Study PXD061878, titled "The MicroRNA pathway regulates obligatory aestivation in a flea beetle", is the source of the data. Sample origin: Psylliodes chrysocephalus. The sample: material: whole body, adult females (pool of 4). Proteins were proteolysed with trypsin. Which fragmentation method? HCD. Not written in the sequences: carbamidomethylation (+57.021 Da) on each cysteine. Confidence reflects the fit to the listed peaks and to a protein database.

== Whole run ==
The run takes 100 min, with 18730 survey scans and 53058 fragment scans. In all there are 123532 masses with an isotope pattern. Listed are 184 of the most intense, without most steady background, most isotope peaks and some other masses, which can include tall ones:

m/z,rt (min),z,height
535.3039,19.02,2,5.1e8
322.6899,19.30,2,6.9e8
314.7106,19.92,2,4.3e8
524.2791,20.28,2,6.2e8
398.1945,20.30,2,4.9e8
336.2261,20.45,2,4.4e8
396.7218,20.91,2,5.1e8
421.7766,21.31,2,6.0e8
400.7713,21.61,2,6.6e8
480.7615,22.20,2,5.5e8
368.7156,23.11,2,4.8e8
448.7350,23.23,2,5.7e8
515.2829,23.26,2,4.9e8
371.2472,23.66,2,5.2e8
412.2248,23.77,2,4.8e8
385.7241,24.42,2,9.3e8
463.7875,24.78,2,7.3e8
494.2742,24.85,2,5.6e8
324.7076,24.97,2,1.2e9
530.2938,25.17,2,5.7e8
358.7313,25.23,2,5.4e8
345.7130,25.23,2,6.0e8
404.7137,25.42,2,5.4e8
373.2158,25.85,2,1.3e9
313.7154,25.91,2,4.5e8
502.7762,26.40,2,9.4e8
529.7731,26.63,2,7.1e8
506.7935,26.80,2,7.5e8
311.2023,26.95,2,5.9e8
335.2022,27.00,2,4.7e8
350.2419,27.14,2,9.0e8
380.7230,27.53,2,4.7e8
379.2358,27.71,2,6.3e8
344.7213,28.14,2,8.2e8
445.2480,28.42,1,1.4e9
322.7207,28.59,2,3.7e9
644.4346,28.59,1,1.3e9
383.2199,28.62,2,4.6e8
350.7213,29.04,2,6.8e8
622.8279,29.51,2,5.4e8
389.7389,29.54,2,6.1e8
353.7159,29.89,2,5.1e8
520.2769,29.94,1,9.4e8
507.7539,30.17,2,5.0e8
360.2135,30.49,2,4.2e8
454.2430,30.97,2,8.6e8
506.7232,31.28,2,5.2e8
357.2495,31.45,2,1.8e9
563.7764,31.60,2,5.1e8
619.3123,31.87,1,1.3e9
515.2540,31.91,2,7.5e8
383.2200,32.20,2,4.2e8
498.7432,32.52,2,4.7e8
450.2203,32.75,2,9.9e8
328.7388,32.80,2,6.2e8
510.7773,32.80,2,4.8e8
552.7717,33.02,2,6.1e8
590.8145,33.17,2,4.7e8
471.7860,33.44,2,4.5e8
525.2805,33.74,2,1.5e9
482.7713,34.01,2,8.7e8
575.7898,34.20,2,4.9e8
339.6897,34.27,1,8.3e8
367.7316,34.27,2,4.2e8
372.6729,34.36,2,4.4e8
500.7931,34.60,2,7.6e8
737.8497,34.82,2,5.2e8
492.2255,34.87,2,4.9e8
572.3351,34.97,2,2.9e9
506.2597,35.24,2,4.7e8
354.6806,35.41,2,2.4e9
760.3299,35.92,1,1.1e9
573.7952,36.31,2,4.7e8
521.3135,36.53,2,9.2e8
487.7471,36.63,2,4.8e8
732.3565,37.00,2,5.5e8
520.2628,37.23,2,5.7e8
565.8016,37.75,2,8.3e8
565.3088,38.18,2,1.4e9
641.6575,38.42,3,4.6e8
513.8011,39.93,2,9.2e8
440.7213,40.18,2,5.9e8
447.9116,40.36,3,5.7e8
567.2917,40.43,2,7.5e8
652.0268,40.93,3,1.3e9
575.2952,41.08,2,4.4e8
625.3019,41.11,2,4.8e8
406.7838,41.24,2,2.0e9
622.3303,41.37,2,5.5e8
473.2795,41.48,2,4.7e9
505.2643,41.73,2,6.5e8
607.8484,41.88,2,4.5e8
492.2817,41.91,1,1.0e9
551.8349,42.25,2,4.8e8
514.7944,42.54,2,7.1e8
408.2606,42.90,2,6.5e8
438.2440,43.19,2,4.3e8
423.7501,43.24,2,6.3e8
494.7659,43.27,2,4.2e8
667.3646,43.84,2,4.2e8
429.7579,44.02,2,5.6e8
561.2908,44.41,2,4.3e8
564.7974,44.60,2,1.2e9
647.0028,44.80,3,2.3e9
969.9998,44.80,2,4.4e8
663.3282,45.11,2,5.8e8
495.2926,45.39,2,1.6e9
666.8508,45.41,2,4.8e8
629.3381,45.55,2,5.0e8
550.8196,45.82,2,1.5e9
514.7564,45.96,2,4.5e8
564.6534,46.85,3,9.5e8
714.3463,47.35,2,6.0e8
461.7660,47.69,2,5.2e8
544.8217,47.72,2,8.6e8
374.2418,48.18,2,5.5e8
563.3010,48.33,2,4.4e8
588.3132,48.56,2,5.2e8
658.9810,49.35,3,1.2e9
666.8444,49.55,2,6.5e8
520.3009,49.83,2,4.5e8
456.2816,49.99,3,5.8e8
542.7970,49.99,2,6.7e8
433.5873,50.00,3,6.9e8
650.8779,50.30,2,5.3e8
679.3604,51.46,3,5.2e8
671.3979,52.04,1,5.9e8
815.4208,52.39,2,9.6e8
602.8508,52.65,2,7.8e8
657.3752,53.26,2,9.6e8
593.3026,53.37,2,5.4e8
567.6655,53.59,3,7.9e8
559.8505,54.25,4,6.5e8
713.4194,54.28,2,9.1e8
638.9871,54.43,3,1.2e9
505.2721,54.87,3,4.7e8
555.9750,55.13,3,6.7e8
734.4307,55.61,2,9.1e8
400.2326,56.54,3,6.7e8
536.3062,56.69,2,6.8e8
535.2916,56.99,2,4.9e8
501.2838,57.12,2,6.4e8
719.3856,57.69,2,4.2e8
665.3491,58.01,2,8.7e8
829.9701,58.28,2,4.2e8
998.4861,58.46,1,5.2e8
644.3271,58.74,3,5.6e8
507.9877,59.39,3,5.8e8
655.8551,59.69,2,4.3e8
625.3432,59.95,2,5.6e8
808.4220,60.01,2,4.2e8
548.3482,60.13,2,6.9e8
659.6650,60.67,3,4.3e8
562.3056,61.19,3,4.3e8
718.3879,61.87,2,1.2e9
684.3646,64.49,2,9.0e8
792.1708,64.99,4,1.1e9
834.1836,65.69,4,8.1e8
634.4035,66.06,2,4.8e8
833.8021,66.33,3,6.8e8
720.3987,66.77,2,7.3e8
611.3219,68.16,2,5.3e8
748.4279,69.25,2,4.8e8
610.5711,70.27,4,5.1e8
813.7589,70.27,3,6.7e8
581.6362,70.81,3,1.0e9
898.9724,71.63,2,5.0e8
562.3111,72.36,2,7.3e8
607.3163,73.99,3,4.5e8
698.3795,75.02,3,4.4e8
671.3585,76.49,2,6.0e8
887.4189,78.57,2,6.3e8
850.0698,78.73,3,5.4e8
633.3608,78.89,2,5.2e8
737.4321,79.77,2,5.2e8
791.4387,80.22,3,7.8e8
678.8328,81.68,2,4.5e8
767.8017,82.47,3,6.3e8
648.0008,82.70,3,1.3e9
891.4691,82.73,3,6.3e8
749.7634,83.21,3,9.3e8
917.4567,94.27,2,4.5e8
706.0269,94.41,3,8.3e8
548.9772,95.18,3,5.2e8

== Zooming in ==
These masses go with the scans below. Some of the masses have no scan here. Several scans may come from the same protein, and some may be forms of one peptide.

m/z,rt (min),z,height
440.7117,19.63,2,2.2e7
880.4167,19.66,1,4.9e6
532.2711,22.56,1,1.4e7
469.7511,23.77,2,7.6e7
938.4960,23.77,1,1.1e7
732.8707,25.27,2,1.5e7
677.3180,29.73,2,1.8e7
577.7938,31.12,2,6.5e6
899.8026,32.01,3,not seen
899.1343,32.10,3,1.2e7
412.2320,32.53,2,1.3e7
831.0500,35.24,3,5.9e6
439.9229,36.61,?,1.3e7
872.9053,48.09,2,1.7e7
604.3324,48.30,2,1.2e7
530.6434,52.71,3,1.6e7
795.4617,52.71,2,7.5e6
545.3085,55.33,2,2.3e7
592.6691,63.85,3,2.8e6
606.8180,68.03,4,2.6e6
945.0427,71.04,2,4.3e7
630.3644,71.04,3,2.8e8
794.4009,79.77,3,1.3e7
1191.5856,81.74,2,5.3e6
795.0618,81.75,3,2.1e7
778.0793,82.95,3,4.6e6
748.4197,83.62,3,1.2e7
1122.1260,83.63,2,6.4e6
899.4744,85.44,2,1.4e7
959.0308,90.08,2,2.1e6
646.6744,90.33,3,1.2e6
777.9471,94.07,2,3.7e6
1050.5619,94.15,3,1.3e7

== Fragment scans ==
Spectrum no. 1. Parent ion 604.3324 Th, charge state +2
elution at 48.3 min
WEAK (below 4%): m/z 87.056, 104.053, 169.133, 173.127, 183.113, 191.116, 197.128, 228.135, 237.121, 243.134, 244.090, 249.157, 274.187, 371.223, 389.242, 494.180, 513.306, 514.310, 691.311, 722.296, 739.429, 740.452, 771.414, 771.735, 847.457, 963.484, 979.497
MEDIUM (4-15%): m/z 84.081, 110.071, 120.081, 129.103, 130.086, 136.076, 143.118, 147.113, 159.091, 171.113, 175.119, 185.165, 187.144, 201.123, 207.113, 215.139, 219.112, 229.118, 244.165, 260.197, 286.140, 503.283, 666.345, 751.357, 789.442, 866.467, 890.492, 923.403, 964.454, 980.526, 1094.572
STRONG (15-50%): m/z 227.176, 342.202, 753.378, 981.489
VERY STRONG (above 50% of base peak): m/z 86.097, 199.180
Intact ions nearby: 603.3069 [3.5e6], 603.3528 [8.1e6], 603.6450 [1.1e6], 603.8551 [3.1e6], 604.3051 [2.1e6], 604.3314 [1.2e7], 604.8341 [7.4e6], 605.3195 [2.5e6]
Fragment annotation:
imm. K-NH3	84.08
imm. L/I	86.10
imm. N	87.06
y_1-H2O	129.10
y_1-NH3	130.09
imm. Y	136.08
y_1	147.11
internal-LS-CO	173.13
internal-LS-H2O	183.11
a_2	199.18
internal-LS	201.12
internal-EL-CO	215.14
b_2	227.18
internal-LD	229.12
internal-EL	243.13
y_2	260.20
b_3	342.20
y_3	389.24
y_4	503.28
y_5	666.35
y_6	753.38
y_7	866.47
y_8-H2O	963.48
y_8-NH3	964.45
y_8	981.49
y_9	1094.57
Potential peptides: {"ILDLSYNELK": "99%"}
Source protein: Insulin-like growth factor-binding protein complex acid labile subunit (PSYICH_LOCUS2469, A0A9P0CKG2)

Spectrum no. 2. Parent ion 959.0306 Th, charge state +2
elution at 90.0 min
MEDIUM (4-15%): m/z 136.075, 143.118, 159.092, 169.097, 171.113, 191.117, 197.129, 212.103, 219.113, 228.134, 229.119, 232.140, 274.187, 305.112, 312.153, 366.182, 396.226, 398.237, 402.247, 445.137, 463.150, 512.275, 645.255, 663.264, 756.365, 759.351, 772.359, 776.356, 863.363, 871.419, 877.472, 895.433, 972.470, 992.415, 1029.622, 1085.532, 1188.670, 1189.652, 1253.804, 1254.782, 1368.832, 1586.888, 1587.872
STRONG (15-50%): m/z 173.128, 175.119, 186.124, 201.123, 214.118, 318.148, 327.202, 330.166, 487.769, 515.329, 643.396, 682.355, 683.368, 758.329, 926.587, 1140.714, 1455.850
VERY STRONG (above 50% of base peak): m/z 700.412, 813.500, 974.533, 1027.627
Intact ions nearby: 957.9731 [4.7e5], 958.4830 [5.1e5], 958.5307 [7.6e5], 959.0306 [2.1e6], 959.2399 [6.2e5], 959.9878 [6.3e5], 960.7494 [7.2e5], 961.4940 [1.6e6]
Fragment annotation:
internal-LG-CO	143.12
internal-LG	171.11
a_2	173.13
y_1	175.12
b_2	201.12
internal-QV	228.13
internal-VE	229.12
y_2	274.19
b_3-H2O	312.15
b_3	330.17
y_3	402.25
internal-EMSD	463.15
y_4	515.33
y_5	643.40
b_6-H2O	645.26
b_6	663.26
y_6	700.41
b_7-H2O	758.33
b_7	776.36
y_7	813.50
b_8-H2O	871.42
y_8	926.59
b_9-H2O	972.47
y_9	1027.63
y_10	1140.71
y_11	1253.80
y_12	1368.83
y_13	1455.85
y_14	1586.89
Potential peptides: {"TVEMSDLLTLLGQLQVR via the M+1 peak": "99%"}
Source protein: Large proline-rich protein BAG6 (PSYICH_LOCUS6434, A0A9P0G8W4)

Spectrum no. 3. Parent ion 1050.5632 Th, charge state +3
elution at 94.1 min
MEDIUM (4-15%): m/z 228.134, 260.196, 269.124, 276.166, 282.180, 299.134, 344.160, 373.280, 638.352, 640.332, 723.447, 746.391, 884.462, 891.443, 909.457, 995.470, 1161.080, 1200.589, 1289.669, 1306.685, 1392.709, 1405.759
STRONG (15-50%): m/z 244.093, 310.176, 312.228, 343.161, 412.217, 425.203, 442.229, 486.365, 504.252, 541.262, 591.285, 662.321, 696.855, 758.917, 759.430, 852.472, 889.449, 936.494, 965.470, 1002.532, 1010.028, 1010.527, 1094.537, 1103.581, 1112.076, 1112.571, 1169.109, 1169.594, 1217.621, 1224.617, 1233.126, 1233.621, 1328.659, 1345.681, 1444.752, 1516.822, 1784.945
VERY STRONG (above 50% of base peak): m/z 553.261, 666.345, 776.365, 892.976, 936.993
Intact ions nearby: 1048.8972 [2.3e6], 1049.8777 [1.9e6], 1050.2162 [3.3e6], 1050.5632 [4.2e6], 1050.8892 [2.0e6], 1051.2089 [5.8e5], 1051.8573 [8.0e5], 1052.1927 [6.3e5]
Fragment annotation:
y_2	276.17
internal-PSN	299.13
b_3	312.23
internal-PSNI	412.22
y_4	504.25
internal-PSNIE	541.26
y_5	591.29
y_6	662.32
y_7	776.37
y_8	889.45
y_9	1002.53
y_10	1103.58
y_11-NH3	1200.59
y_11	1217.62
b_12-NH3	1289.67
b_12	1306.69
y_12-NH3	1328.66
y_12	1345.68
b_13	1405.76
y_13	1444.75
Potential peptides: {"VIVPSNIEPIDEVLNAVQNTLLNASNNTR via the M+2 peak": "98%"}
Source protein: Large proline-rich protein BAG6 (PSYICH_LOCUS6434, A0A9P0G8W4)

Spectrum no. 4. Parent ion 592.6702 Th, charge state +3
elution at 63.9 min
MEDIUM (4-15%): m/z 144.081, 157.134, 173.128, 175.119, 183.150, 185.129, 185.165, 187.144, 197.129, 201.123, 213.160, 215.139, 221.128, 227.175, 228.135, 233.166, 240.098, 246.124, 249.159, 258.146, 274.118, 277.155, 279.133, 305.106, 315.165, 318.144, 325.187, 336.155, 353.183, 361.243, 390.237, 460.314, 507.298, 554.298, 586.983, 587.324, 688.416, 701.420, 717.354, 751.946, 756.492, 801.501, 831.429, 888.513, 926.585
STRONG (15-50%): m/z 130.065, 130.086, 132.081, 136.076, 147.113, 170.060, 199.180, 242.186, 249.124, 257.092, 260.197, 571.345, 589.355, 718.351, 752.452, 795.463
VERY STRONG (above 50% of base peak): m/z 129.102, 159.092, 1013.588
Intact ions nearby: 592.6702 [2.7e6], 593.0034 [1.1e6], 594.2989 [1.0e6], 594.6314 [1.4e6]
Fragment annotation:
y_1-H2O	129.10
y_1-NH3	130.09
y_1	147.11
imm. W	159.09
y_2-H2O	242.19
a_2	246.12
y_2	260.20
b_2	274.12
internal-STF-H2O	318.14
internal-STF	336.16
y_3	361.24
y_4	460.31
y_9^2+	507.30
y_10^2+	571.35
y_5	589.36
y_6	688.42
y_12^2+	701.42
y_13^2+	751.95
y_13^2+ isotope	752.45
y_14^2+	795.46
y_7	801.50
y_9	1013.59
Potential peptides: {"WSTFLKPDLVEVTLK": "99%"}
Source protein: NADP-dependent oxidoreductase domain-containing protein (PSYICH_LOCUS1266, A0A9P0CCY1)

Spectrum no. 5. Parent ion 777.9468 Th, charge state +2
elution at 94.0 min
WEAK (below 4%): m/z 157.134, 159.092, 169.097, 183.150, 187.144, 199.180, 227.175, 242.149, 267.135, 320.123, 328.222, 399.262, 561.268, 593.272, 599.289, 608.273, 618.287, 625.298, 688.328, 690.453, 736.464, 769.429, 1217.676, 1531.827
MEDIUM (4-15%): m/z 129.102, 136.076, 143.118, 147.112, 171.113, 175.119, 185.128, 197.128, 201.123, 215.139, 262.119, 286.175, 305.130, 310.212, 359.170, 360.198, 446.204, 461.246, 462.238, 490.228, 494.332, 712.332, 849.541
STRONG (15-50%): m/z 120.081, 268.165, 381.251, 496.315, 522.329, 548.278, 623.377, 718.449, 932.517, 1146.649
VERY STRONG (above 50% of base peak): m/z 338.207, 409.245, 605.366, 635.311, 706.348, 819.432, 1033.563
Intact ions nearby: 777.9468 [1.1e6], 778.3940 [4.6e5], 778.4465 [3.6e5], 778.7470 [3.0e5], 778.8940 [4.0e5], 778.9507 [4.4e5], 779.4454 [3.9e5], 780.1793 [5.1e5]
Fragment annotation:
internal-LA-CO	157.13
y_1	175.12
internal-LA	185.13
internal-LT-CO	187.14
a_2	197.13
internal-LL-CO	199.18
internal-LT	215.14
internal-LL	227.18
internal-ALT-H2O	268.17
internal-ALT	286.18
a_3	310.21
internal-LTL	328.22
b_3	338.21
y_3	360.20
a_4	381.25
internal-LALT	399.26
b_4	409.25
y_4	461.25
a_5	494.33
b_5	522.33
y_5	548.28
b_6-H2O	605.37
y_6-NH3	618.29
b_6	623.38
y_6	635.31
y_7	706.35
b_7-H2O	718.45
b_7	736.46
prec-NH3^2+	769.43
y_8	819.43
b_8	849.54
y_9	932.52
y_10	1033.56
y_11	1146.65
y_12	1217.68
Potential peptides: {"[Gln->pyro-Glu]-QLLALTLLASSTGQR": "99%"}
Source protein: Large proline-rich protein BAG6 (PSYICH_LOCUS6434, A0A9P0G8W4)

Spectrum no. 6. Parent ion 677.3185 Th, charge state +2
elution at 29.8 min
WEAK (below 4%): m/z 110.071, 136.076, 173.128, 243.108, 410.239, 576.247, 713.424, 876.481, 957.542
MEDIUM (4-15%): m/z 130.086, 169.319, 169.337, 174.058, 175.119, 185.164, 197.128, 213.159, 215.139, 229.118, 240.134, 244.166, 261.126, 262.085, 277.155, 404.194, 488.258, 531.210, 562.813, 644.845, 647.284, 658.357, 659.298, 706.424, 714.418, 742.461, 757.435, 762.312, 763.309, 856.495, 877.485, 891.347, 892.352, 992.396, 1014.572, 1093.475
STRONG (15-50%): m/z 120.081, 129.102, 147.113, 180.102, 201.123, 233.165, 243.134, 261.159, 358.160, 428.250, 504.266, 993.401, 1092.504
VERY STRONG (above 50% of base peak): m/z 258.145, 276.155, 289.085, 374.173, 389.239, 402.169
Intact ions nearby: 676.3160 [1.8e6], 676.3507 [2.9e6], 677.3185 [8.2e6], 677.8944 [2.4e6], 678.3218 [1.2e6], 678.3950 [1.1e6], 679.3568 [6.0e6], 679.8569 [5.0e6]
Fragment annotation:
imm. F	120.08
y_1-H2O	129.10
y_1-NH3	130.09
y_1	147.11
a_2	233.17
y_2	244.17
b_2	261.16
y_3	404.19
y_5	576.25
y_6	647.28
y_7	762.31
y_7 isotope	763.31
y_8	891.35
y_8 isotope	892.35
y_9	992.40
y_9 isotope	993.40
Potential peptides: {"FLVTEDAGDCPK via the M+2 peak": "99%"}
Source protein: Insulin-like growth factor-binding protein complex acid labile subunit (PSYICH_LOCUS2469, A0A9P0CKG2)

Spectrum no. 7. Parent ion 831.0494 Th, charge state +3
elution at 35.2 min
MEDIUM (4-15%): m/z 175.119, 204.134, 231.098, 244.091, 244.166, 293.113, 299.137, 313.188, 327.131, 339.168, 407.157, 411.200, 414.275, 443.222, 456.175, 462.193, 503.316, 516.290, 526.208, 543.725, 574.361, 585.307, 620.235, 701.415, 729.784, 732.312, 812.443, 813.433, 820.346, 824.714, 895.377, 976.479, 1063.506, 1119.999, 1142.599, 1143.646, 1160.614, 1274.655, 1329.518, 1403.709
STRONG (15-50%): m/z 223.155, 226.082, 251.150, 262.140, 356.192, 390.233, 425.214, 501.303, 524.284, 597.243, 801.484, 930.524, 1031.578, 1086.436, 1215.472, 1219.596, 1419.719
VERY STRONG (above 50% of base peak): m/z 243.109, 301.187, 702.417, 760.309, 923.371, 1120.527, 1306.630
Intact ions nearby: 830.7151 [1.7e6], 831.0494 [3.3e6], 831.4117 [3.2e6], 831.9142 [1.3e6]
Fragment annotation:
a_2	223.16
internal-EN-H2O	226.08
internal-ET	231.10
internal-EN	244.09
b_2	251.15
y_2	262.14
internal-YE	293.11
internal-GAAI	313.19
y_3	390.23
internal-YEN	407.16
internal-YYE	456.18
b_7^2+	462.19
y_4	503.32
y_10^2+	516.29
b_4	526.21
b_8^2+	543.73
y_5	574.36
b_5	597.24
y_7	702.42
b_11^2+	729.78
a_6	732.31
b_6	760.31
y_8	801.48
prec-NH3^3+	824.71
a_7	895.38
b_7	923.37
y_9	930.52
y_10	1031.58
b_8	1086.44
y_19^2+	1120.00
y_11-H2O	1142.60
y_11	1160.61
b_9	1215.47
y_12	1274.66
b_10	1329.52
y_13	1403.71
Potential peptides: {"HIDCAYYYENETEVGAAIKDK via the M+2 peak": "99%"}
Source protein: NADP-dependent oxidoreductase domain-containing protein (PSYICH_LOCUS1266, A0A9P0CCY1)

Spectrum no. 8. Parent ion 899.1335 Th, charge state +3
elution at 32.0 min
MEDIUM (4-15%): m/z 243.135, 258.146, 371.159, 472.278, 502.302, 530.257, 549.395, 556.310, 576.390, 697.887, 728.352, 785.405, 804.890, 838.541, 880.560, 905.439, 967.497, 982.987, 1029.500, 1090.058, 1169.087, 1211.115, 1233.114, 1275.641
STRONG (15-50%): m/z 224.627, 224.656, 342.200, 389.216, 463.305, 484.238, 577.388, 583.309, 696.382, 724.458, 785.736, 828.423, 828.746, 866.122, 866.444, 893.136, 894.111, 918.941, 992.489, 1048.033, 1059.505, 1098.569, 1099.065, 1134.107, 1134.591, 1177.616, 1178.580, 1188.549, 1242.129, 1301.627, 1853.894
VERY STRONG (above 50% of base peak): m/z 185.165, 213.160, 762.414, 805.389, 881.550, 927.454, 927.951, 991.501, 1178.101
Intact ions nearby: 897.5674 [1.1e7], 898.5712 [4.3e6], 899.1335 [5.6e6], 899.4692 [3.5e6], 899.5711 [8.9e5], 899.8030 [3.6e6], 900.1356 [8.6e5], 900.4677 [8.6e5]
Fragment annotation:
a_2	185.17
b_2	213.16
internal-LE	243.14
y_2-NH3	258.15
b_3	342.20
y_3	389.22
y_4	502.30
y_8^2+	530.26
b_6-H2O	583.31
b_13^2+	697.89
y_6	762.41
y_20^3+	785.41
y_20^3+ isotope	785.74
y_21^3+	828.42
prec-H2O^3+	893.14
y_15-NH3^2+	918.94
y_15^2+	927.45
y_15^2+ isotope	927.95
b_17^2+	967.50
y_16-NH3^2+	982.99
y_16^2+	991.50
y_17^2+	1048.03
y_8	1059.51
y_18-NH3^2+	1090.06
y_18^2+	1098.57
y_18^2+ isotope	1099.07
y_20-NH3^2+	1169.09
y_20^2+	1177.62
y_9	1188.55
b_21^2+	1211.12
y_21-H2O^2+	1233.11
y_21^2+	1242.13
y_10	1301.63
y_15	1853.89
Potential peptides: {"VLESATIKPVNNQIECHPYLNQK": "99%"}
Source protein: NADP-dependent oxidoreductase domain-containing protein (PSYICH_LOCUS1266, A0A9P0CCY1)

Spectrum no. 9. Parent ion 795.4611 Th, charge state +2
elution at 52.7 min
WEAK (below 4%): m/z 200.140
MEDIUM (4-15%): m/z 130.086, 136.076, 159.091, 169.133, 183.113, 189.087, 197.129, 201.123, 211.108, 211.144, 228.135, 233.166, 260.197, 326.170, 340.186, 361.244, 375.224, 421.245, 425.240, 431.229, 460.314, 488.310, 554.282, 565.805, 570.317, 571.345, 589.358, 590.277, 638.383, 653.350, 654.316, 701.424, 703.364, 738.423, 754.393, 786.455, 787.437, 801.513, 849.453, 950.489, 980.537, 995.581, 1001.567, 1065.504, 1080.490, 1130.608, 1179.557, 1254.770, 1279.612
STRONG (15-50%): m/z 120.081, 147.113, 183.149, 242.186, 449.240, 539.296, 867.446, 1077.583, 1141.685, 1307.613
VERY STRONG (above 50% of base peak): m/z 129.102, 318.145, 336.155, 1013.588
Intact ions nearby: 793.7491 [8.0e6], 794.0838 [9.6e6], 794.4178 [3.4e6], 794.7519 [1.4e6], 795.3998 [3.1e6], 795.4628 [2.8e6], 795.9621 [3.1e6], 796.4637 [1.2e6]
Relative to scan 4, the neutral mass is about 186.08 Da lighter. Shared peaks include that scan's y_2, y_3, y_4, y_5, y_7, y_9, y_10^2+ and y_12^2+.
Fragment annotation:
imm. F	120.08
y_1-H2O	129.10
y_1-NH3	130.09
y_1	147.11
internal-VT-H2O	183.11
b_2	189.09
internal-VT	201.12
y_2-H2O	242.19
y_2	260.20
b_3-H2O	318.15
internal-PDL	326.17
b_3	336.16
y_3	361.24
a_4	421.25
internal-PDLV	425.24
b_4-H2O	431.23
b_4	449.24
y_4	460.31
internal-PDLVE	554.28
b_10^2+	565.81
y_10^2+	571.35
y_5	589.36
internal-PDLVEV	653.35
y_12^2+	701.42
prec-H2O^2+	786.46
y_7	801.51
y_9-H2O	995.58
b_9	1001.57
y_9	1013.59
b_10	1130.61
y_10	1141.69
y_11	1254.77
Potential peptides: {"STFLKPDLVEVTLK": "99%"}
Source protein: NADP-dependent oxidoreductase domain-containing protein (PSYICH_LOCUS1266, A0A9P0CCY1)

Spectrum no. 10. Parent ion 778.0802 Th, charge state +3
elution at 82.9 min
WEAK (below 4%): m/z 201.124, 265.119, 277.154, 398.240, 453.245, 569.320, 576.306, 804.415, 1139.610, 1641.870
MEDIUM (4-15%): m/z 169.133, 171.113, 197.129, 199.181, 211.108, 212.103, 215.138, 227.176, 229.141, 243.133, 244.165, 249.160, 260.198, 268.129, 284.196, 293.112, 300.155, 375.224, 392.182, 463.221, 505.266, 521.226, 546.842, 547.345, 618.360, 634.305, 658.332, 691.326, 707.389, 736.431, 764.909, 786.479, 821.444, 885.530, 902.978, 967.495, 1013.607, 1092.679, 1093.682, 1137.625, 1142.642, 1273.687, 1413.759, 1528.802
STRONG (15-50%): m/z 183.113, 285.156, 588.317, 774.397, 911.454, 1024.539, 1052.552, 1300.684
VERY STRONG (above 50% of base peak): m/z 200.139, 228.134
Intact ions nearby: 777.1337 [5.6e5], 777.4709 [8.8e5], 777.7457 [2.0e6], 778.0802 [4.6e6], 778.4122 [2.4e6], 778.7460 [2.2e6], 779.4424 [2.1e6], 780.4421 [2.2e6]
Fragment annotation:
internal-LG	171.11
internal-LI-CO	199.18
a_2	200.14
b_2-NH3	211.11
internal-LE-CO	215.14
internal-LI	227.18
b_2	228.13
internal-LE	243.13
internal-YL-CO	249.16
y_2	260.20
internal-EY-CO	265.12
b_3-NH3	268.13
internal-YL	277.15
internal-LGL	284.20
b_3	285.16
internal-EY	293.11
internal-GLE	300.16
internal-YLD	392.18
b_4	398.24
internal-GLEY	463.22
internal-YLDL	505.27
internal-EYLD	521.23
y_9^2+	569.32
y_5	588.32
y_11^2+	707.39
y_12^2+	764.91
y_6	774.40
y_13^2+	821.44
y_14^2+	902.98
y_7	911.45
y_15^2+	967.50
y_8	1024.54
y_17^2+	1052.55
y_9	1137.63
y_10	1300.68
y_12	1528.80
y_13	1641.87
Potential peptides: {"NLGLEYLDLYLIHWPCALK via the M+1 peak": "99%"}
Source protein: NADP-dependent oxidoreductase domain-containing protein (PSYICH_LOCUS1266, A0A9P0CCY1)

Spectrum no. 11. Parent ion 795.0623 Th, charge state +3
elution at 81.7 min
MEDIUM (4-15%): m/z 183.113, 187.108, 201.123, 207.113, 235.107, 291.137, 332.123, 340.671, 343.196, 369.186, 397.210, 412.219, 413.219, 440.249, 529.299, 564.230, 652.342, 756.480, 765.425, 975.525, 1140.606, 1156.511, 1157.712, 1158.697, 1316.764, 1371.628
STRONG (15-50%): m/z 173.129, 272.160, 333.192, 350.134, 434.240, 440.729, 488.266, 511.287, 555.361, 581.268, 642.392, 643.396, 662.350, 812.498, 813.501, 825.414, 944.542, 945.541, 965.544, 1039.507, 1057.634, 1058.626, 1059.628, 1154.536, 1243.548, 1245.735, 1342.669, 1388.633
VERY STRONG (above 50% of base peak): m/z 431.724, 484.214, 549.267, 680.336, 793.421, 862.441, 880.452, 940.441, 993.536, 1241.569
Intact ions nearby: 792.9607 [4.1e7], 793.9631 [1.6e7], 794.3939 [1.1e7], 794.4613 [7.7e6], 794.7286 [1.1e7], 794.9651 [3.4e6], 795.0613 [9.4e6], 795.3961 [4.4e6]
Fragment annotation:
internal-LS-CO	173.13
internal-LS-H2O	183.11
internal-LS	201.12
internal-FS-CO	207.11
internal-FS	235.11
b_5^2+	291.14
internal-FSN[Deamidated]-H2O	332.12
y_2	333.19
b_6^2+	340.67
internal-FSN[Deamidated]	350.13
b_3	369.19
b_7^2+	397.21
b_8-H2O^2+	431.72
y_3	434.24
b_8^2+	440.73
b_4	484.21
b_9-H2O^2+	488.27
y_4	549.27
b_5	581.27
a_6	652.34
y_5	662.35
b_6	680.34
a_7	765.43
b_7	793.42
y_6	825.41
b_8-H2O	862.44
b_8	880.45
y_7	940.44
a_9	965.54
b_9-H2O	975.53
b_9	993.54
y_8	1039.51
b_10	1140.61
y_9	1154.54
y_10	1241.57
b_12	1342.67
y_11	1388.63
Potential peptides: {"RPDDPVLSIFSN[Deamidated]VDYIDTWK via the M+2 peak": "90%"}
Source protein: NADP-dependent oxidoreductase domain-containing protein (PSYICH_LOCUS1266, A0A9P0CCY1)

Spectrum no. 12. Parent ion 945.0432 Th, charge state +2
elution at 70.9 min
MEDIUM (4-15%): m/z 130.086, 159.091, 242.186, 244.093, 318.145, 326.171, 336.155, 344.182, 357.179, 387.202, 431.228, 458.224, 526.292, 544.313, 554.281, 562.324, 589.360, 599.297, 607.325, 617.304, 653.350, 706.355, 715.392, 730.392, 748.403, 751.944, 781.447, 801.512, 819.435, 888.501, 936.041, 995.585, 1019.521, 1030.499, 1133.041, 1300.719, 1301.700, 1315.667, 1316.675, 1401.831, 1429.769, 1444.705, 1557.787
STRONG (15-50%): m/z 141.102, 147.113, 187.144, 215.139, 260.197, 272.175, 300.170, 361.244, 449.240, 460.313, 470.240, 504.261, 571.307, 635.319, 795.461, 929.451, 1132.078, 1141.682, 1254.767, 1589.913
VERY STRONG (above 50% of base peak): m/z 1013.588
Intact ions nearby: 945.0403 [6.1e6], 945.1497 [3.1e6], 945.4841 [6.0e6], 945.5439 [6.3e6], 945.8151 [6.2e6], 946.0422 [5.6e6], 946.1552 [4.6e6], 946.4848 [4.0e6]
Compared with scan 4, this peptide measures about 113.08 Da heavier. Shared peaks include scan 4's y_2, y_3, y_4, y_5, y_7, y_9, y_13^2+ and y_14^2+. Shifted by that mass: that scan's b_2 to 387.20 (b_3 here).
Fragment annotation:
y_1-NH3	130.09
y_1	147.11
imm. W	159.09
internal-TL-CO	187.14
internal-TL	215.14
y_2-H2O	242.19
y_2	260.20
a_2	272.18
b_2	300.17
internal-STF-H2O	318.15
internal-PDL	326.17
internal-STF	336.16
y_3	361.24
b_3	387.20
internal-STFL	449.24
y_4	460.31
b_4-H2O	470.24
internal-PDLVE	554.28
y_5	589.36
a_5	607.33
b_5-H2O	617.30
b_5	635.32
internal-PDLVEV	653.35
b_12^2+	715.39
b_6-H2O	730.39
b_6	748.40
y_13^2+	751.94
y_14^2+	795.46
y_7	801.51
y_15^2+	888.50
prec-H2O^2+	936.04
y_9-H2O	995.59
y_9	1013.59
y_10	1141.68
y_11	1254.77
b_11	1300.72
y_12	1401.83
b_12	1429.77
y_14	1589.91
Potential peptides: {"LWSTFLKPDLVEVTLK": "99%"}
Source protein: NADP-dependent oxidoreductase domain-containing protein (PSYICH_LOCUS1266, A0A9P0CCY1)

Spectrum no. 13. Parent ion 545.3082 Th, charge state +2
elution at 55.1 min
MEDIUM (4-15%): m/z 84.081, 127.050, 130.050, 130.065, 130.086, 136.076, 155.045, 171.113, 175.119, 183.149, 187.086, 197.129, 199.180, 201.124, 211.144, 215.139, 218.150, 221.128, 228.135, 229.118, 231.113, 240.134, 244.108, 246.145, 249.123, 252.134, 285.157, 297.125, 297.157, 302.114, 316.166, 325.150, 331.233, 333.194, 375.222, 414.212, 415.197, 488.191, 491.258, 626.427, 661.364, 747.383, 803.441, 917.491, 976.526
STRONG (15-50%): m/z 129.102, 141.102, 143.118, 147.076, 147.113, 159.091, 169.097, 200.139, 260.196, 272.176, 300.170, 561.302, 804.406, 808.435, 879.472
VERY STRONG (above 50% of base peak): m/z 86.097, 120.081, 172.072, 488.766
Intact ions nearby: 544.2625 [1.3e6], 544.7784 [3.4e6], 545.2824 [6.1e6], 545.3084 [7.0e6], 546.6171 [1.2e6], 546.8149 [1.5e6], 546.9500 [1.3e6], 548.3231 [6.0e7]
Fragment annotation:
imm. K-NH3	84.08
imm. L/I	86.10
imm. F	120.08
y_1-H2O	129.10
y_1-NH3	130.09
y_1	147.11
imm. W	159.09
a_2	183.15
b_2	211.14
internal-GLG	228.14
y_2-NH3	316.17
y_2	333.19
y_9^2+	488.77
y_4	491.26
y_6	661.36
y_7	808.44
y_8	879.47
y_9	976.53
Potential peptides: {"IPAFGLGTWK": "99%"}
Source protein: NADP-dependent oxidoreductase domain-containing protein (PSYICH_LOCUS1266, A0A9P0CCY1)

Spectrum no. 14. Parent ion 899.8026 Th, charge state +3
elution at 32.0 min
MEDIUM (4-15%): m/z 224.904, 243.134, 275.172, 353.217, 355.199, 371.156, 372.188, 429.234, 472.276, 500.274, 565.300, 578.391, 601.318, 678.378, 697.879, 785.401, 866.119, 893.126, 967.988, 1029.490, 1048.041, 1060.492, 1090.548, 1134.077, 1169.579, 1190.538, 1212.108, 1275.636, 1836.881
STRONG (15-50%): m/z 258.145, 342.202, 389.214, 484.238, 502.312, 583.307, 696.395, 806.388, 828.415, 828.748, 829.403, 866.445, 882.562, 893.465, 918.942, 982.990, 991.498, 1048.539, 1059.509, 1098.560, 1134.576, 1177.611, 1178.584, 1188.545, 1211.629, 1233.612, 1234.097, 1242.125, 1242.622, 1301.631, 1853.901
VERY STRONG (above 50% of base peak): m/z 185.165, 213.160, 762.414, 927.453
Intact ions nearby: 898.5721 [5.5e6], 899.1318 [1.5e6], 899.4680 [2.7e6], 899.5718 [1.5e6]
Fragment annotation:
a_2	185.17
b_2	213.16
internal-LE	243.13
y_2-NH3	258.15
y_2	275.17
b_3	342.20
y_3-NH3	372.19
y_3	389.21
b_4	429.23
a_5	472.28
b_5	500.27
b_6-H2O	583.31
b_6	601.32
b_7-H2O	696.40
b_13^2+	697.88
y_6	762.41
y_20^3+	785.40
y_21^3+	828.42
y_21^3+ isotope	828.75
prec-H2O^3+	893.13
prec-NH3^3+	893.47
y_15-NH3^2+	918.94
y_15^2+	927.45
y_16-NH3^2+	982.99
y_16^2+	991.50
y_17^2+	1048.04
y_17^2+ isotope	1048.54
y_8	1059.51
y_18^2+	1098.56
y_19^2+	1134.08
y_19^2+ isotope	1134.58
y_20^2+	1177.61
y_9	1188.55
y_21-NH3^2+	1233.61
y_21^2+	1242.13
y_21^2+ isotope	1242.62
y_10	1301.63
y_15-NH3	1836.88
y_15	1853.90
Potential peptides: {"VLESATIKPVNNQIECHPYLNQK via the M+2 peak": "99%"}
Source protein: NADP-dependent oxidoreductase domain-containing protein (PSYICH_LOCUS1266, A0A9P0CCY1)

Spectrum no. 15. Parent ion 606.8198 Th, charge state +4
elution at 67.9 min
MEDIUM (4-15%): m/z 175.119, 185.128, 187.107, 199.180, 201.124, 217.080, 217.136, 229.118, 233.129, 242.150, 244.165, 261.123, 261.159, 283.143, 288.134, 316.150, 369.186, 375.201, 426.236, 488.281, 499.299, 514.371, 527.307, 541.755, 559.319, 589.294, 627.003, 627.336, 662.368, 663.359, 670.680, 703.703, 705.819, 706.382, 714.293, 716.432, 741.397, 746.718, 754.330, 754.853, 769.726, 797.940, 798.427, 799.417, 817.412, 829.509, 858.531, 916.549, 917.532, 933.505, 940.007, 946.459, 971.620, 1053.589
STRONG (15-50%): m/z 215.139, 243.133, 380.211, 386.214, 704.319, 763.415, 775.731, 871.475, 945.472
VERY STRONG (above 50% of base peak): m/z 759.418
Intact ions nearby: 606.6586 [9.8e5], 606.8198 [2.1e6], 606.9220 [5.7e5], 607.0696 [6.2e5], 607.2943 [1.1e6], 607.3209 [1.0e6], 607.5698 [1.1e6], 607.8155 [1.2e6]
Fragment annotation:
y_1	175.12
b_2	187.11
b_3	316.15
y_4	514.37
y_9^2+	527.31
y_16^3+	627.00
y_16^3+ isotope	627.34
y_17^3+	670.68
y_18^3+	703.70
y_6	716.43
y_13^2+	741.40
y_19^3+	746.72
b_13^2+	754.85
y_20^3+	775.73
y_14^2+	797.94
y_7	829.51
y_15^2+	871.48
y_8	916.55
y_16^2+	940.01
y_9	1053.59
Potential peptides: {"VSEVMHFLGHAYHSLSDLIIR": "99%"}
Source protein: Large proline-rich protein BAG6 (PSYICH_LOCUS6434, A0A9P0G8W4)

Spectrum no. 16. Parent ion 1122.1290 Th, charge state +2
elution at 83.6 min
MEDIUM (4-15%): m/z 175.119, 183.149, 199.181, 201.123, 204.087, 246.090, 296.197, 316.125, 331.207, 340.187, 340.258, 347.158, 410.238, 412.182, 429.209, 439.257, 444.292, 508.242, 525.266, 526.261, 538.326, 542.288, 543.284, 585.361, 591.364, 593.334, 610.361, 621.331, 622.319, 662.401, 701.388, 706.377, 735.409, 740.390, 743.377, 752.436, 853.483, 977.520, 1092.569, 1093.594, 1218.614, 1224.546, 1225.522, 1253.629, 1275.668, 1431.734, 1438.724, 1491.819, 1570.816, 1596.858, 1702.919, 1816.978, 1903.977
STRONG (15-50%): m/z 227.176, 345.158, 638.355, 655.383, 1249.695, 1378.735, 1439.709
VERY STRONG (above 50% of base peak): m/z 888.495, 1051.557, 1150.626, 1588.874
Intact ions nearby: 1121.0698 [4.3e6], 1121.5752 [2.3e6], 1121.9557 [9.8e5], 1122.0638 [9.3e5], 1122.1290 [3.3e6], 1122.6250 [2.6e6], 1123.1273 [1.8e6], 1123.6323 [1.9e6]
Fragment annotation:
y_1	175.12
a_2	199.18
internal-LS	201.12
b_2	227.18
internal-SNN	316.13
y_3	331.21
internal-PIE	340.19
b_3	340.26
internal-LSNN	429.21
internal-PIEV	439.26
y_4	444.29
internal-PIEVV	538.33
y_5	591.36
b_6-NH3	638.36
b_6	655.38
y_6	662.40
internal-PIEVVY	701.39
b_7-NH3	735.41
b_7	752.44
y_8	888.50
y_9	1051.56
y_10	1150.63
y_11	1249.70
y_12	1378.74
y_13	1491.82
y_14	1588.87
y_15	1702.92
y_16	1816.98
y_17	1903.98
Potential peptides: {"LLLSNNPIEVVYPEAFLGVR": "99%"}
Source protein: Insulin-like growth factor-binding protein complex acid labile subunit (PSYICH_LOCUS2469, A0A9P0CKG2)

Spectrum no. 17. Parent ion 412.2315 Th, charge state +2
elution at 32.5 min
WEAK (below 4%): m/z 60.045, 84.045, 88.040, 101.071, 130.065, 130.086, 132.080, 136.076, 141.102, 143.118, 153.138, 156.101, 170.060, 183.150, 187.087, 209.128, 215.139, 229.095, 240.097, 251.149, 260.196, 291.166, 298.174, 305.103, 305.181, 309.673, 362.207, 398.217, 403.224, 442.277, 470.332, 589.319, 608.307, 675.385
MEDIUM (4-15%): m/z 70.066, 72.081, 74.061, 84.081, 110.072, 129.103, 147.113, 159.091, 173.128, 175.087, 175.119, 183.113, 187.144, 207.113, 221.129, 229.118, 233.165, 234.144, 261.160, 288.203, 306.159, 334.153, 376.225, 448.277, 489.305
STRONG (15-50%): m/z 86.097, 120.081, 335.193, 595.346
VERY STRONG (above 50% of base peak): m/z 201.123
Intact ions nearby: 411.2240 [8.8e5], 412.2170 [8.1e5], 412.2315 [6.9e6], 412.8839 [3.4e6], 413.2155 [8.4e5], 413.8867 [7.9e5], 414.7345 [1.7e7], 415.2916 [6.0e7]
Fragment annotation:
imm. S	60.05
imm. T	74.06
imm. K-NH3	84.08
imm. L/I	86.10
a_1	88.04
imm. F	120.08
y_1-H2O	129.10
y_1-NH3	130.09
y_1	147.11
internal-IT-CO	187.14
a_2	201.12
internal-IT	215.14
b_2	229.12
internal-LF-CO	233.17
y_2	234.14
internal-LF	261.16
y_5^2+	298.17
y_3	335.19
internal-FIT	362.21
prec-H2O^2+	403.22
y_4	448.28
y_5	595.35
Potential peptides: {"DLFITSK": "60%", "DIFITSK": "30%"}
Source protein: NADP-dependent oxidoreductase domain-containing protein (PSYICH_LOCUS1266, A0A9P0CCY1)

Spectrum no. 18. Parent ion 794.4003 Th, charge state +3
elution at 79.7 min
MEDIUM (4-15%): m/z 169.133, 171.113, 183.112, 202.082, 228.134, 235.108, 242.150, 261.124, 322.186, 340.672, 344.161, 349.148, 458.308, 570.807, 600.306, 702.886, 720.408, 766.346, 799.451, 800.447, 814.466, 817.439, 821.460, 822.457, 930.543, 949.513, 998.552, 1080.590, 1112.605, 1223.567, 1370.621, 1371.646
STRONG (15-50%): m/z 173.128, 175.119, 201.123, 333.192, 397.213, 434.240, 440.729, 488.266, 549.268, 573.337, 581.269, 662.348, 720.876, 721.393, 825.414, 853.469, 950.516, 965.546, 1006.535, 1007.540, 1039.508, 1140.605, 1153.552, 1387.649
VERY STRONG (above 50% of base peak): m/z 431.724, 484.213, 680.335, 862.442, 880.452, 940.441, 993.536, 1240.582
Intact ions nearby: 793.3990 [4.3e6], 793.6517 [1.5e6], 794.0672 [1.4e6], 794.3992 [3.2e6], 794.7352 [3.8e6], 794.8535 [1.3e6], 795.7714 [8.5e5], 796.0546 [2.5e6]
Fragment annotation:
internal-LS-CO	173.13
internal-LS-H2O	183.11
internal-LS	201.12
internal-SN	202.08
internal-FS	235.11
y_2	333.19
b_6^2+	340.67
internal-FSN	349.15
b_7^2+	397.21
b_8-H2O^2+	431.72
y_3	434.24
b_8^2+	440.73
b_4	484.21
b_9-H2O^2+	488.27
y_4	549.27
b_10^2+	570.81
b_5	581.27
y_5	662.35
b_6	680.34
b_13^2+	720.88
y_6	825.41
b_8-H2O	862.44
b_8	880.45
y_7	940.44
a_9	965.55
b_9	993.54
y_8	1039.51
a_10	1112.61
b_10	1140.61
y_9	1153.55
y_10-NH3	1223.57
y_10	1240.58
y_11-NH3	1370.62
y_11	1387.65
Potential peptides: {"RPDDPVLSIFSNVDYIDTWK via the M+1 peak": "99%"}
Source protein: NADP-dependent oxidoreductase domain-containing protein (PSYICH_LOCUS1266, A0A9P0CCY1)

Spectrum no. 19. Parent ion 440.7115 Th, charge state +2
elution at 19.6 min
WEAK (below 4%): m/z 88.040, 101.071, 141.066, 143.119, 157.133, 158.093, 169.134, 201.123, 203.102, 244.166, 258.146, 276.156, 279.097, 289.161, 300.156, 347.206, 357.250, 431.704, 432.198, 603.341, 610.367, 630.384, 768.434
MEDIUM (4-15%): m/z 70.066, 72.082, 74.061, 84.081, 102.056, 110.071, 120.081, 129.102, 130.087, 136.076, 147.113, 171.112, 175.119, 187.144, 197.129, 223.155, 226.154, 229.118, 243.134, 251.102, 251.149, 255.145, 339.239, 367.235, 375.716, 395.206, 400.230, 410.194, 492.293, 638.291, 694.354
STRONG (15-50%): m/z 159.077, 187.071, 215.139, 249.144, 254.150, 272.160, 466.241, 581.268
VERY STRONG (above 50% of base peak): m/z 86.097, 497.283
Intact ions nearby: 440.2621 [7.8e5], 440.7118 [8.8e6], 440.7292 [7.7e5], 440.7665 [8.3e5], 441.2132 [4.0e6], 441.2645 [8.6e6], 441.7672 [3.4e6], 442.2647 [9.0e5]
Fragment annotation:
imm. L/I	86.10
a_1	88.04
imm. Y	136.08
y_1-NH3	158.09
a_2	159.08
y_1	175.12
b_2	187.07
internal-ID-CO	201.12
internal-ID	229.12
a_3	272.16
b_3	300.16
y_3	395.21
prec-H2O^2+	431.70
prec-NH3^2+	432.20
y_4	466.24
y_5	581.27
y_6	694.35
Potential peptides: {"DAIDAGYR": "95%"}
Source protein: NADP-dependent oxidoreductase domain-containing protein (PSYICH_LOCUS1266, A0A9P0CCY1)
Probable second peptide in the scan: LGTLPPQR (2+, m/z 441.26): b_2 171.11, y_3 400.23, y_4 497.28, y_5 610.37, y_7 768.43

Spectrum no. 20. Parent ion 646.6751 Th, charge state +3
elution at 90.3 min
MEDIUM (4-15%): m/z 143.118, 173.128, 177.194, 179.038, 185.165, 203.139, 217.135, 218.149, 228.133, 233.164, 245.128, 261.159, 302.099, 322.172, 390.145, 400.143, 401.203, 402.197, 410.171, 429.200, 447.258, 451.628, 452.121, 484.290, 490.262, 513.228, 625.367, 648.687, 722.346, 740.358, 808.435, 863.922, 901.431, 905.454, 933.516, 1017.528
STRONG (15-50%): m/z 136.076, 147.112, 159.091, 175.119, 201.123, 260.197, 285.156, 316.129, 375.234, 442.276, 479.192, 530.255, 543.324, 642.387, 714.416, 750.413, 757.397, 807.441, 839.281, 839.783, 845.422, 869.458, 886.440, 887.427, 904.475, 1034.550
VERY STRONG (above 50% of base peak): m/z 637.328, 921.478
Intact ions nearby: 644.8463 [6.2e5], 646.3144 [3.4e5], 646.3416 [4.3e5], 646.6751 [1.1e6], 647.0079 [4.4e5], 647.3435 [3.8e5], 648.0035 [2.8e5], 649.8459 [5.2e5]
Fragment annotation:
internal-SI-CO	173.13
y_1	175.12
internal-SI	201.12
internal-NI	228.13
internal-FI-CO	233.16
internal-FI	261.16
internal-ING	285.16
y_3	375.23
b_4-NH3	400.14
internal-SSNI	402.20
y_4	490.26
b_5-NH3	513.23
b_5	530.26
y_5	637.33
b_7-NH3	740.36
y_6	750.41
y_7	807.44
b_8-H2O	886.44
b_8-NH3	887.43
y_8	921.48
b_9	1017.53
y_9	1034.55
Potential peptides: {"QSSNILNFINGIFDSIR": "99%"}
Source protein: Large proline-rich protein BAG6 (PSYICH_LOCUS6434, A0A9P0G8W4)

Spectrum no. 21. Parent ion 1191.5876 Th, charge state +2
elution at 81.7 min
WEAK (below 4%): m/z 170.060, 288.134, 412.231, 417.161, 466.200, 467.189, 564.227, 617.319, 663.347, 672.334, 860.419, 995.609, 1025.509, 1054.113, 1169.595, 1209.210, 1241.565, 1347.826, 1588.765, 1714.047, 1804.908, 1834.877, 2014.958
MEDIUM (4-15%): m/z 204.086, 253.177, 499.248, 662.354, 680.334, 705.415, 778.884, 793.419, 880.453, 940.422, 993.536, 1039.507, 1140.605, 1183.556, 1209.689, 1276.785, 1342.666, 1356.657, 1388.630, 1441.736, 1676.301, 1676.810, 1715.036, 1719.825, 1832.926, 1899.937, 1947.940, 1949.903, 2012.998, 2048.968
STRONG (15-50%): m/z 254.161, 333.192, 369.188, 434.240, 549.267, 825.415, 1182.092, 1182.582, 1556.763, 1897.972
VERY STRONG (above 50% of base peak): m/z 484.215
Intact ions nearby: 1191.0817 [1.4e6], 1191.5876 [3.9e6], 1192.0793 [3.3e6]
Fragment annotation:
b_2	254.16
internal-TW	288.13
y_2	333.19
b_3	369.19
internal-SN[Deamidated]VD	417.16
y_3	434.24
b_4-H2O	466.20
b_4-NH3	467.19
b_4	484.22
y_4	549.27
y_5	662.35
b_6	680.33
b_14^2+	778.88
b_7	793.42
y_6	825.42
b_15^2+	860.42
b_8	880.45
b_9	993.54
y_8	1039.51
b_10	1140.61
prec-H2O^2+	1182.09
prec-NH3^2+	1182.58
y_10	1241.57
b_12	1342.67
y_11	1388.63
b_13	1441.74
b_14	1556.76
y_13	1588.77
b_15	1719.83
a_16	1804.91
b_16	1832.93
y_16	1897.97
b_17	1947.94
y_17	2013.00
b_18	2048.97
Potential peptides: {"RPDDPVLSIFSN[Deamidated]VDYIDTWK via the M+1 peak": "90%"}
Source protein: NADP-dependent oxidoreductase domain-containing protein (PSYICH_LOCUS1266, A0A9P0CCY1)

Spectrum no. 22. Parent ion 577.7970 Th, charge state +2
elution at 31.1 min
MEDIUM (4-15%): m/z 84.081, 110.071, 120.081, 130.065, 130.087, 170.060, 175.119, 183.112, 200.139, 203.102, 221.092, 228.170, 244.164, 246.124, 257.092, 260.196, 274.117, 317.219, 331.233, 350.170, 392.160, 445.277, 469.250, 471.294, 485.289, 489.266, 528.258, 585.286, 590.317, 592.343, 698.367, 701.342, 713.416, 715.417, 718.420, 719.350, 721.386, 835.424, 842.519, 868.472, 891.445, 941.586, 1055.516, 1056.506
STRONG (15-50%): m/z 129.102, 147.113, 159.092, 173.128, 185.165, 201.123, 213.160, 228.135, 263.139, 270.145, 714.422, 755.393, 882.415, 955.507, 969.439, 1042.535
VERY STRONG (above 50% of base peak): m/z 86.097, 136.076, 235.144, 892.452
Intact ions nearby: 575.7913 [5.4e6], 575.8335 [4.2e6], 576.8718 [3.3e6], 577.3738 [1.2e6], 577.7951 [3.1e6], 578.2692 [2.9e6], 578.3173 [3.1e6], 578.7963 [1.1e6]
Fragment annotation:
imm. K-NH3	84.08
imm. L/I	86.10
imm. F	120.08
y_1-H2O	129.10
y_1-NH3	130.09
imm. Y	136.08
y_1	147.11
internal-YG	221.09
a_2	235.14
y_2	260.20
b_2	263.14
y_3	331.23
y_4	445.28
y_9^2+	528.26
y_5	592.34
y_6	721.39
y_7	835.42
y_8	892.45
y_9	1055.52
Potential peptides: {"VYGNEFNALK": "99%"}
Source protein: Insulin-like growth factor-binding protein complex acid labile subunit (PSYICH_LOCUS2469, A0A9P0CKG2)

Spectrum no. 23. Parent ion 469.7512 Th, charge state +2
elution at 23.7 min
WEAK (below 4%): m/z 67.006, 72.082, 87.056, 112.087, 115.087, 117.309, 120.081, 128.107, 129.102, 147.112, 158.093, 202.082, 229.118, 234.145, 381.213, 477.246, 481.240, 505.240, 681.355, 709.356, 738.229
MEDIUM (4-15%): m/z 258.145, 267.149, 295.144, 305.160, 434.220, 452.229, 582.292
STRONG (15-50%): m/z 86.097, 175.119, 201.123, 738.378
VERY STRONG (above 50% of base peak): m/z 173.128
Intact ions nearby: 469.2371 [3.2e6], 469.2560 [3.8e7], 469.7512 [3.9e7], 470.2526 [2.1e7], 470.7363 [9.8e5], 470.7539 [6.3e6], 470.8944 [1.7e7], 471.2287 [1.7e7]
Fragment annotation:
imm. V	72.08
imm. L/I	86.10
imm. N	87.06
imm. F	120.08
y_1-H2O	129.10
y_1	147.11
a_2	173.13
b_2	201.12
internal-SN	202.08
y_2	234.15
b_3	258.15
y_3	381.21
y_4-H2O	477.25
y_5	582.29
y_6	681.36
y_7	738.38
Potential peptides: {"SIGVSNFSK": "99%"}
Source protein: NADP-dependent oxidoreductase domain-containing protein (PSYICH_LOCUS1266, A0A9P0CCY1)

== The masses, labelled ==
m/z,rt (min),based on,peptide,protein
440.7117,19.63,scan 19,DAIDAGYR,NADP-dependent oxidoreductase domain-containing protein (A0A9P0CCY1)
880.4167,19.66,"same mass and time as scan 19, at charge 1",DAIDAGYR,NADP-dependent oxidoreductase domain-containing protein (A0A9P0CCY1)
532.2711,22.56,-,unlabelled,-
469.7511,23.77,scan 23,SIGVSNFSK,NADP-dependent oxidoreductase domain-containing protein (A0A9P0CCY1)
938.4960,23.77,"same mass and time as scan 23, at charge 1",SIGVSNFSK,NADP-dependent oxidoreductase domain-containing protein (A0A9P0CCY1)
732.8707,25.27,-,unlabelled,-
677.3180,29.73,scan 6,FLVTEDAGDCPK via the M+2 peak,Insulin-like growth factor-binding protein complex acid labile subunit (A0A9P0CKG2)
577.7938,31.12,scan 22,VYGNEFNALK,Insulin-like growth factor-binding protein complex acid labile subunit (A0A9P0CKG2)
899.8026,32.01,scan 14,VLESATIKPVNNQIECHPYLNQK via the M+2 peak,NADP-dependent oxidoreductase domain-containing protein (A0A9P0CCY1)
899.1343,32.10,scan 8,VLESATIKPVNNQIECHPYLNQK,NADP-dependent oxidoreductase domain-containing protein (A0A9P0CCY1)
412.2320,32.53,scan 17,DLFITSK (I or L uncertain),NADP-dependent oxidoreductase domain-containing protein (A0A9P0CCY1)
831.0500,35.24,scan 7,HIDCAYYYENETEVGAAIKDK via the M+2 peak,NADP-dependent oxidoreductase domain-containing protein (A0A9P0CCY1)
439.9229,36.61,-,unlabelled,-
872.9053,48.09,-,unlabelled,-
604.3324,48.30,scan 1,ILDLSYNELK,Insulin-like growth factor-binding protein complex acid labile subunit (A0A9P0CKG2)
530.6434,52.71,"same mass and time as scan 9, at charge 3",STFLKPDLVEVTLK,NADP-dependent oxidoreductase domain-containing protein (A0A9P0CCY1)
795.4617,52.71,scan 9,STFLKPDLVEVTLK,NADP-dependent oxidoreductase domain-containing protein (A0A9P0CCY1)
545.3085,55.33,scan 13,IPAFGLGTWK,NADP-dependent oxidoreductase domain-containing protein (A0A9P0CCY1)
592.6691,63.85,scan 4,WSTFLKPDLVEVTLK,NADP-dependent oxidoreductase domain-containing protein (A0A9P0CCY1)
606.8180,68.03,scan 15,VSEVMHFLGHAYHSLSDLIIR,Large proline-rich protein BAG6 (A0A9P0G8W4)
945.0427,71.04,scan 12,LWSTFLKPDLVEVTLK,NADP-dependent oxidoreductase domain-containing protein (A0A9P0CCY1)
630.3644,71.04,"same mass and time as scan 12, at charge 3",LWSTFLKPDLVEVTLK,NADP-dependent oxidoreductase domain-containing protein (A0A9P0CCY1)
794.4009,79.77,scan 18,RPDDPVLSIFSNVDYIDTWK via the M+1 peak,NADP-dependent oxidoreductase domain-containing protein (A0A9P0CCY1)
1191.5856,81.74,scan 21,RPDDPVLSIFSN[Deamidated]VDYIDTWK via the M+1 peak,NADP-dependent oxidoreductase domain-containing protein (A0A9P0CCY1)
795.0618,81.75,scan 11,RPDDPVLSIFSN[Deamidated]VDYIDTWK via the M+2 peak,NADP-dependent oxidoreductase domain-containing protein (A0A9P0CCY1)
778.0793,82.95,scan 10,NLGLEYLDLYLIHWPCALK via the M+1 peak,NADP-dependent oxidoreductase domain-containing protein (A0A9P0CCY1)
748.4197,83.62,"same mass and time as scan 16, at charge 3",LLLSNNPIEVVYPEAFLGVR,Insulin-like growth factor-binding protein complex acid labile subunit (A0A9P0CKG2)
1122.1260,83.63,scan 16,LLLSNNPIEVVYPEAFLGVR,Insulin-like growth factor-binding protein complex acid labile subunit (A0A9P0CKG2)
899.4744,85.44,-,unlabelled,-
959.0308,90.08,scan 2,TVEMSDLLTLLGQLQVR via the M+1 peak,Large proline-rich protein BAG6 (A0A9P0G8W4)
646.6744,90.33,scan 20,QSSNILNFINGIFDSIR,Large proline-rich protein BAG6 (A0A9P0G8W4)
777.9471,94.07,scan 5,[Gln->pyro-Glu]-QLLALTLLASSTGQR,Large proline-rich protein BAG6 (A0A9P0G8W4)
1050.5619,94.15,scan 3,VIVPSNIEPIDEVLNAVQNTLLNASNNTR via the M+2 peak,Large proline-rich protein BAG6 (A0A9P0G8W4)

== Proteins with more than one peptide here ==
- Scans 1, 6, 16 and 22: 4 peptides of Insulin-like growth factor-binding protein complex acid labile subunit (PSYICH_LOCUS2469, A0A9P0CKG2). These scans cover residues 113-132, 183-192, 217-226 and 403-414 of its 491 residues.
- Scans 2, 3, 5, 15 and 20: 5 peptides of Large proline-rich protein BAG6 (PSYICH_LOCUS6434, A0A9P0G8W4). These scans cover residues 186-214, 274-290, 323-343, 706-722 and 921-935 of its 1193 residues.
- Scans 4, 7, 8, 9, 10, 11, 12, 13, 14, 17, 18, 19, 21 and 23: 11 peptides of NADP-dependent oxidoreductase domain-containing protein (PSYICH_LOCUS1266, A0A9P0CCY1). These scans cover residues 14-23, 35-63, 73-95, 100-118, 127-146, 159-167 and 173-195 of its 317 residues.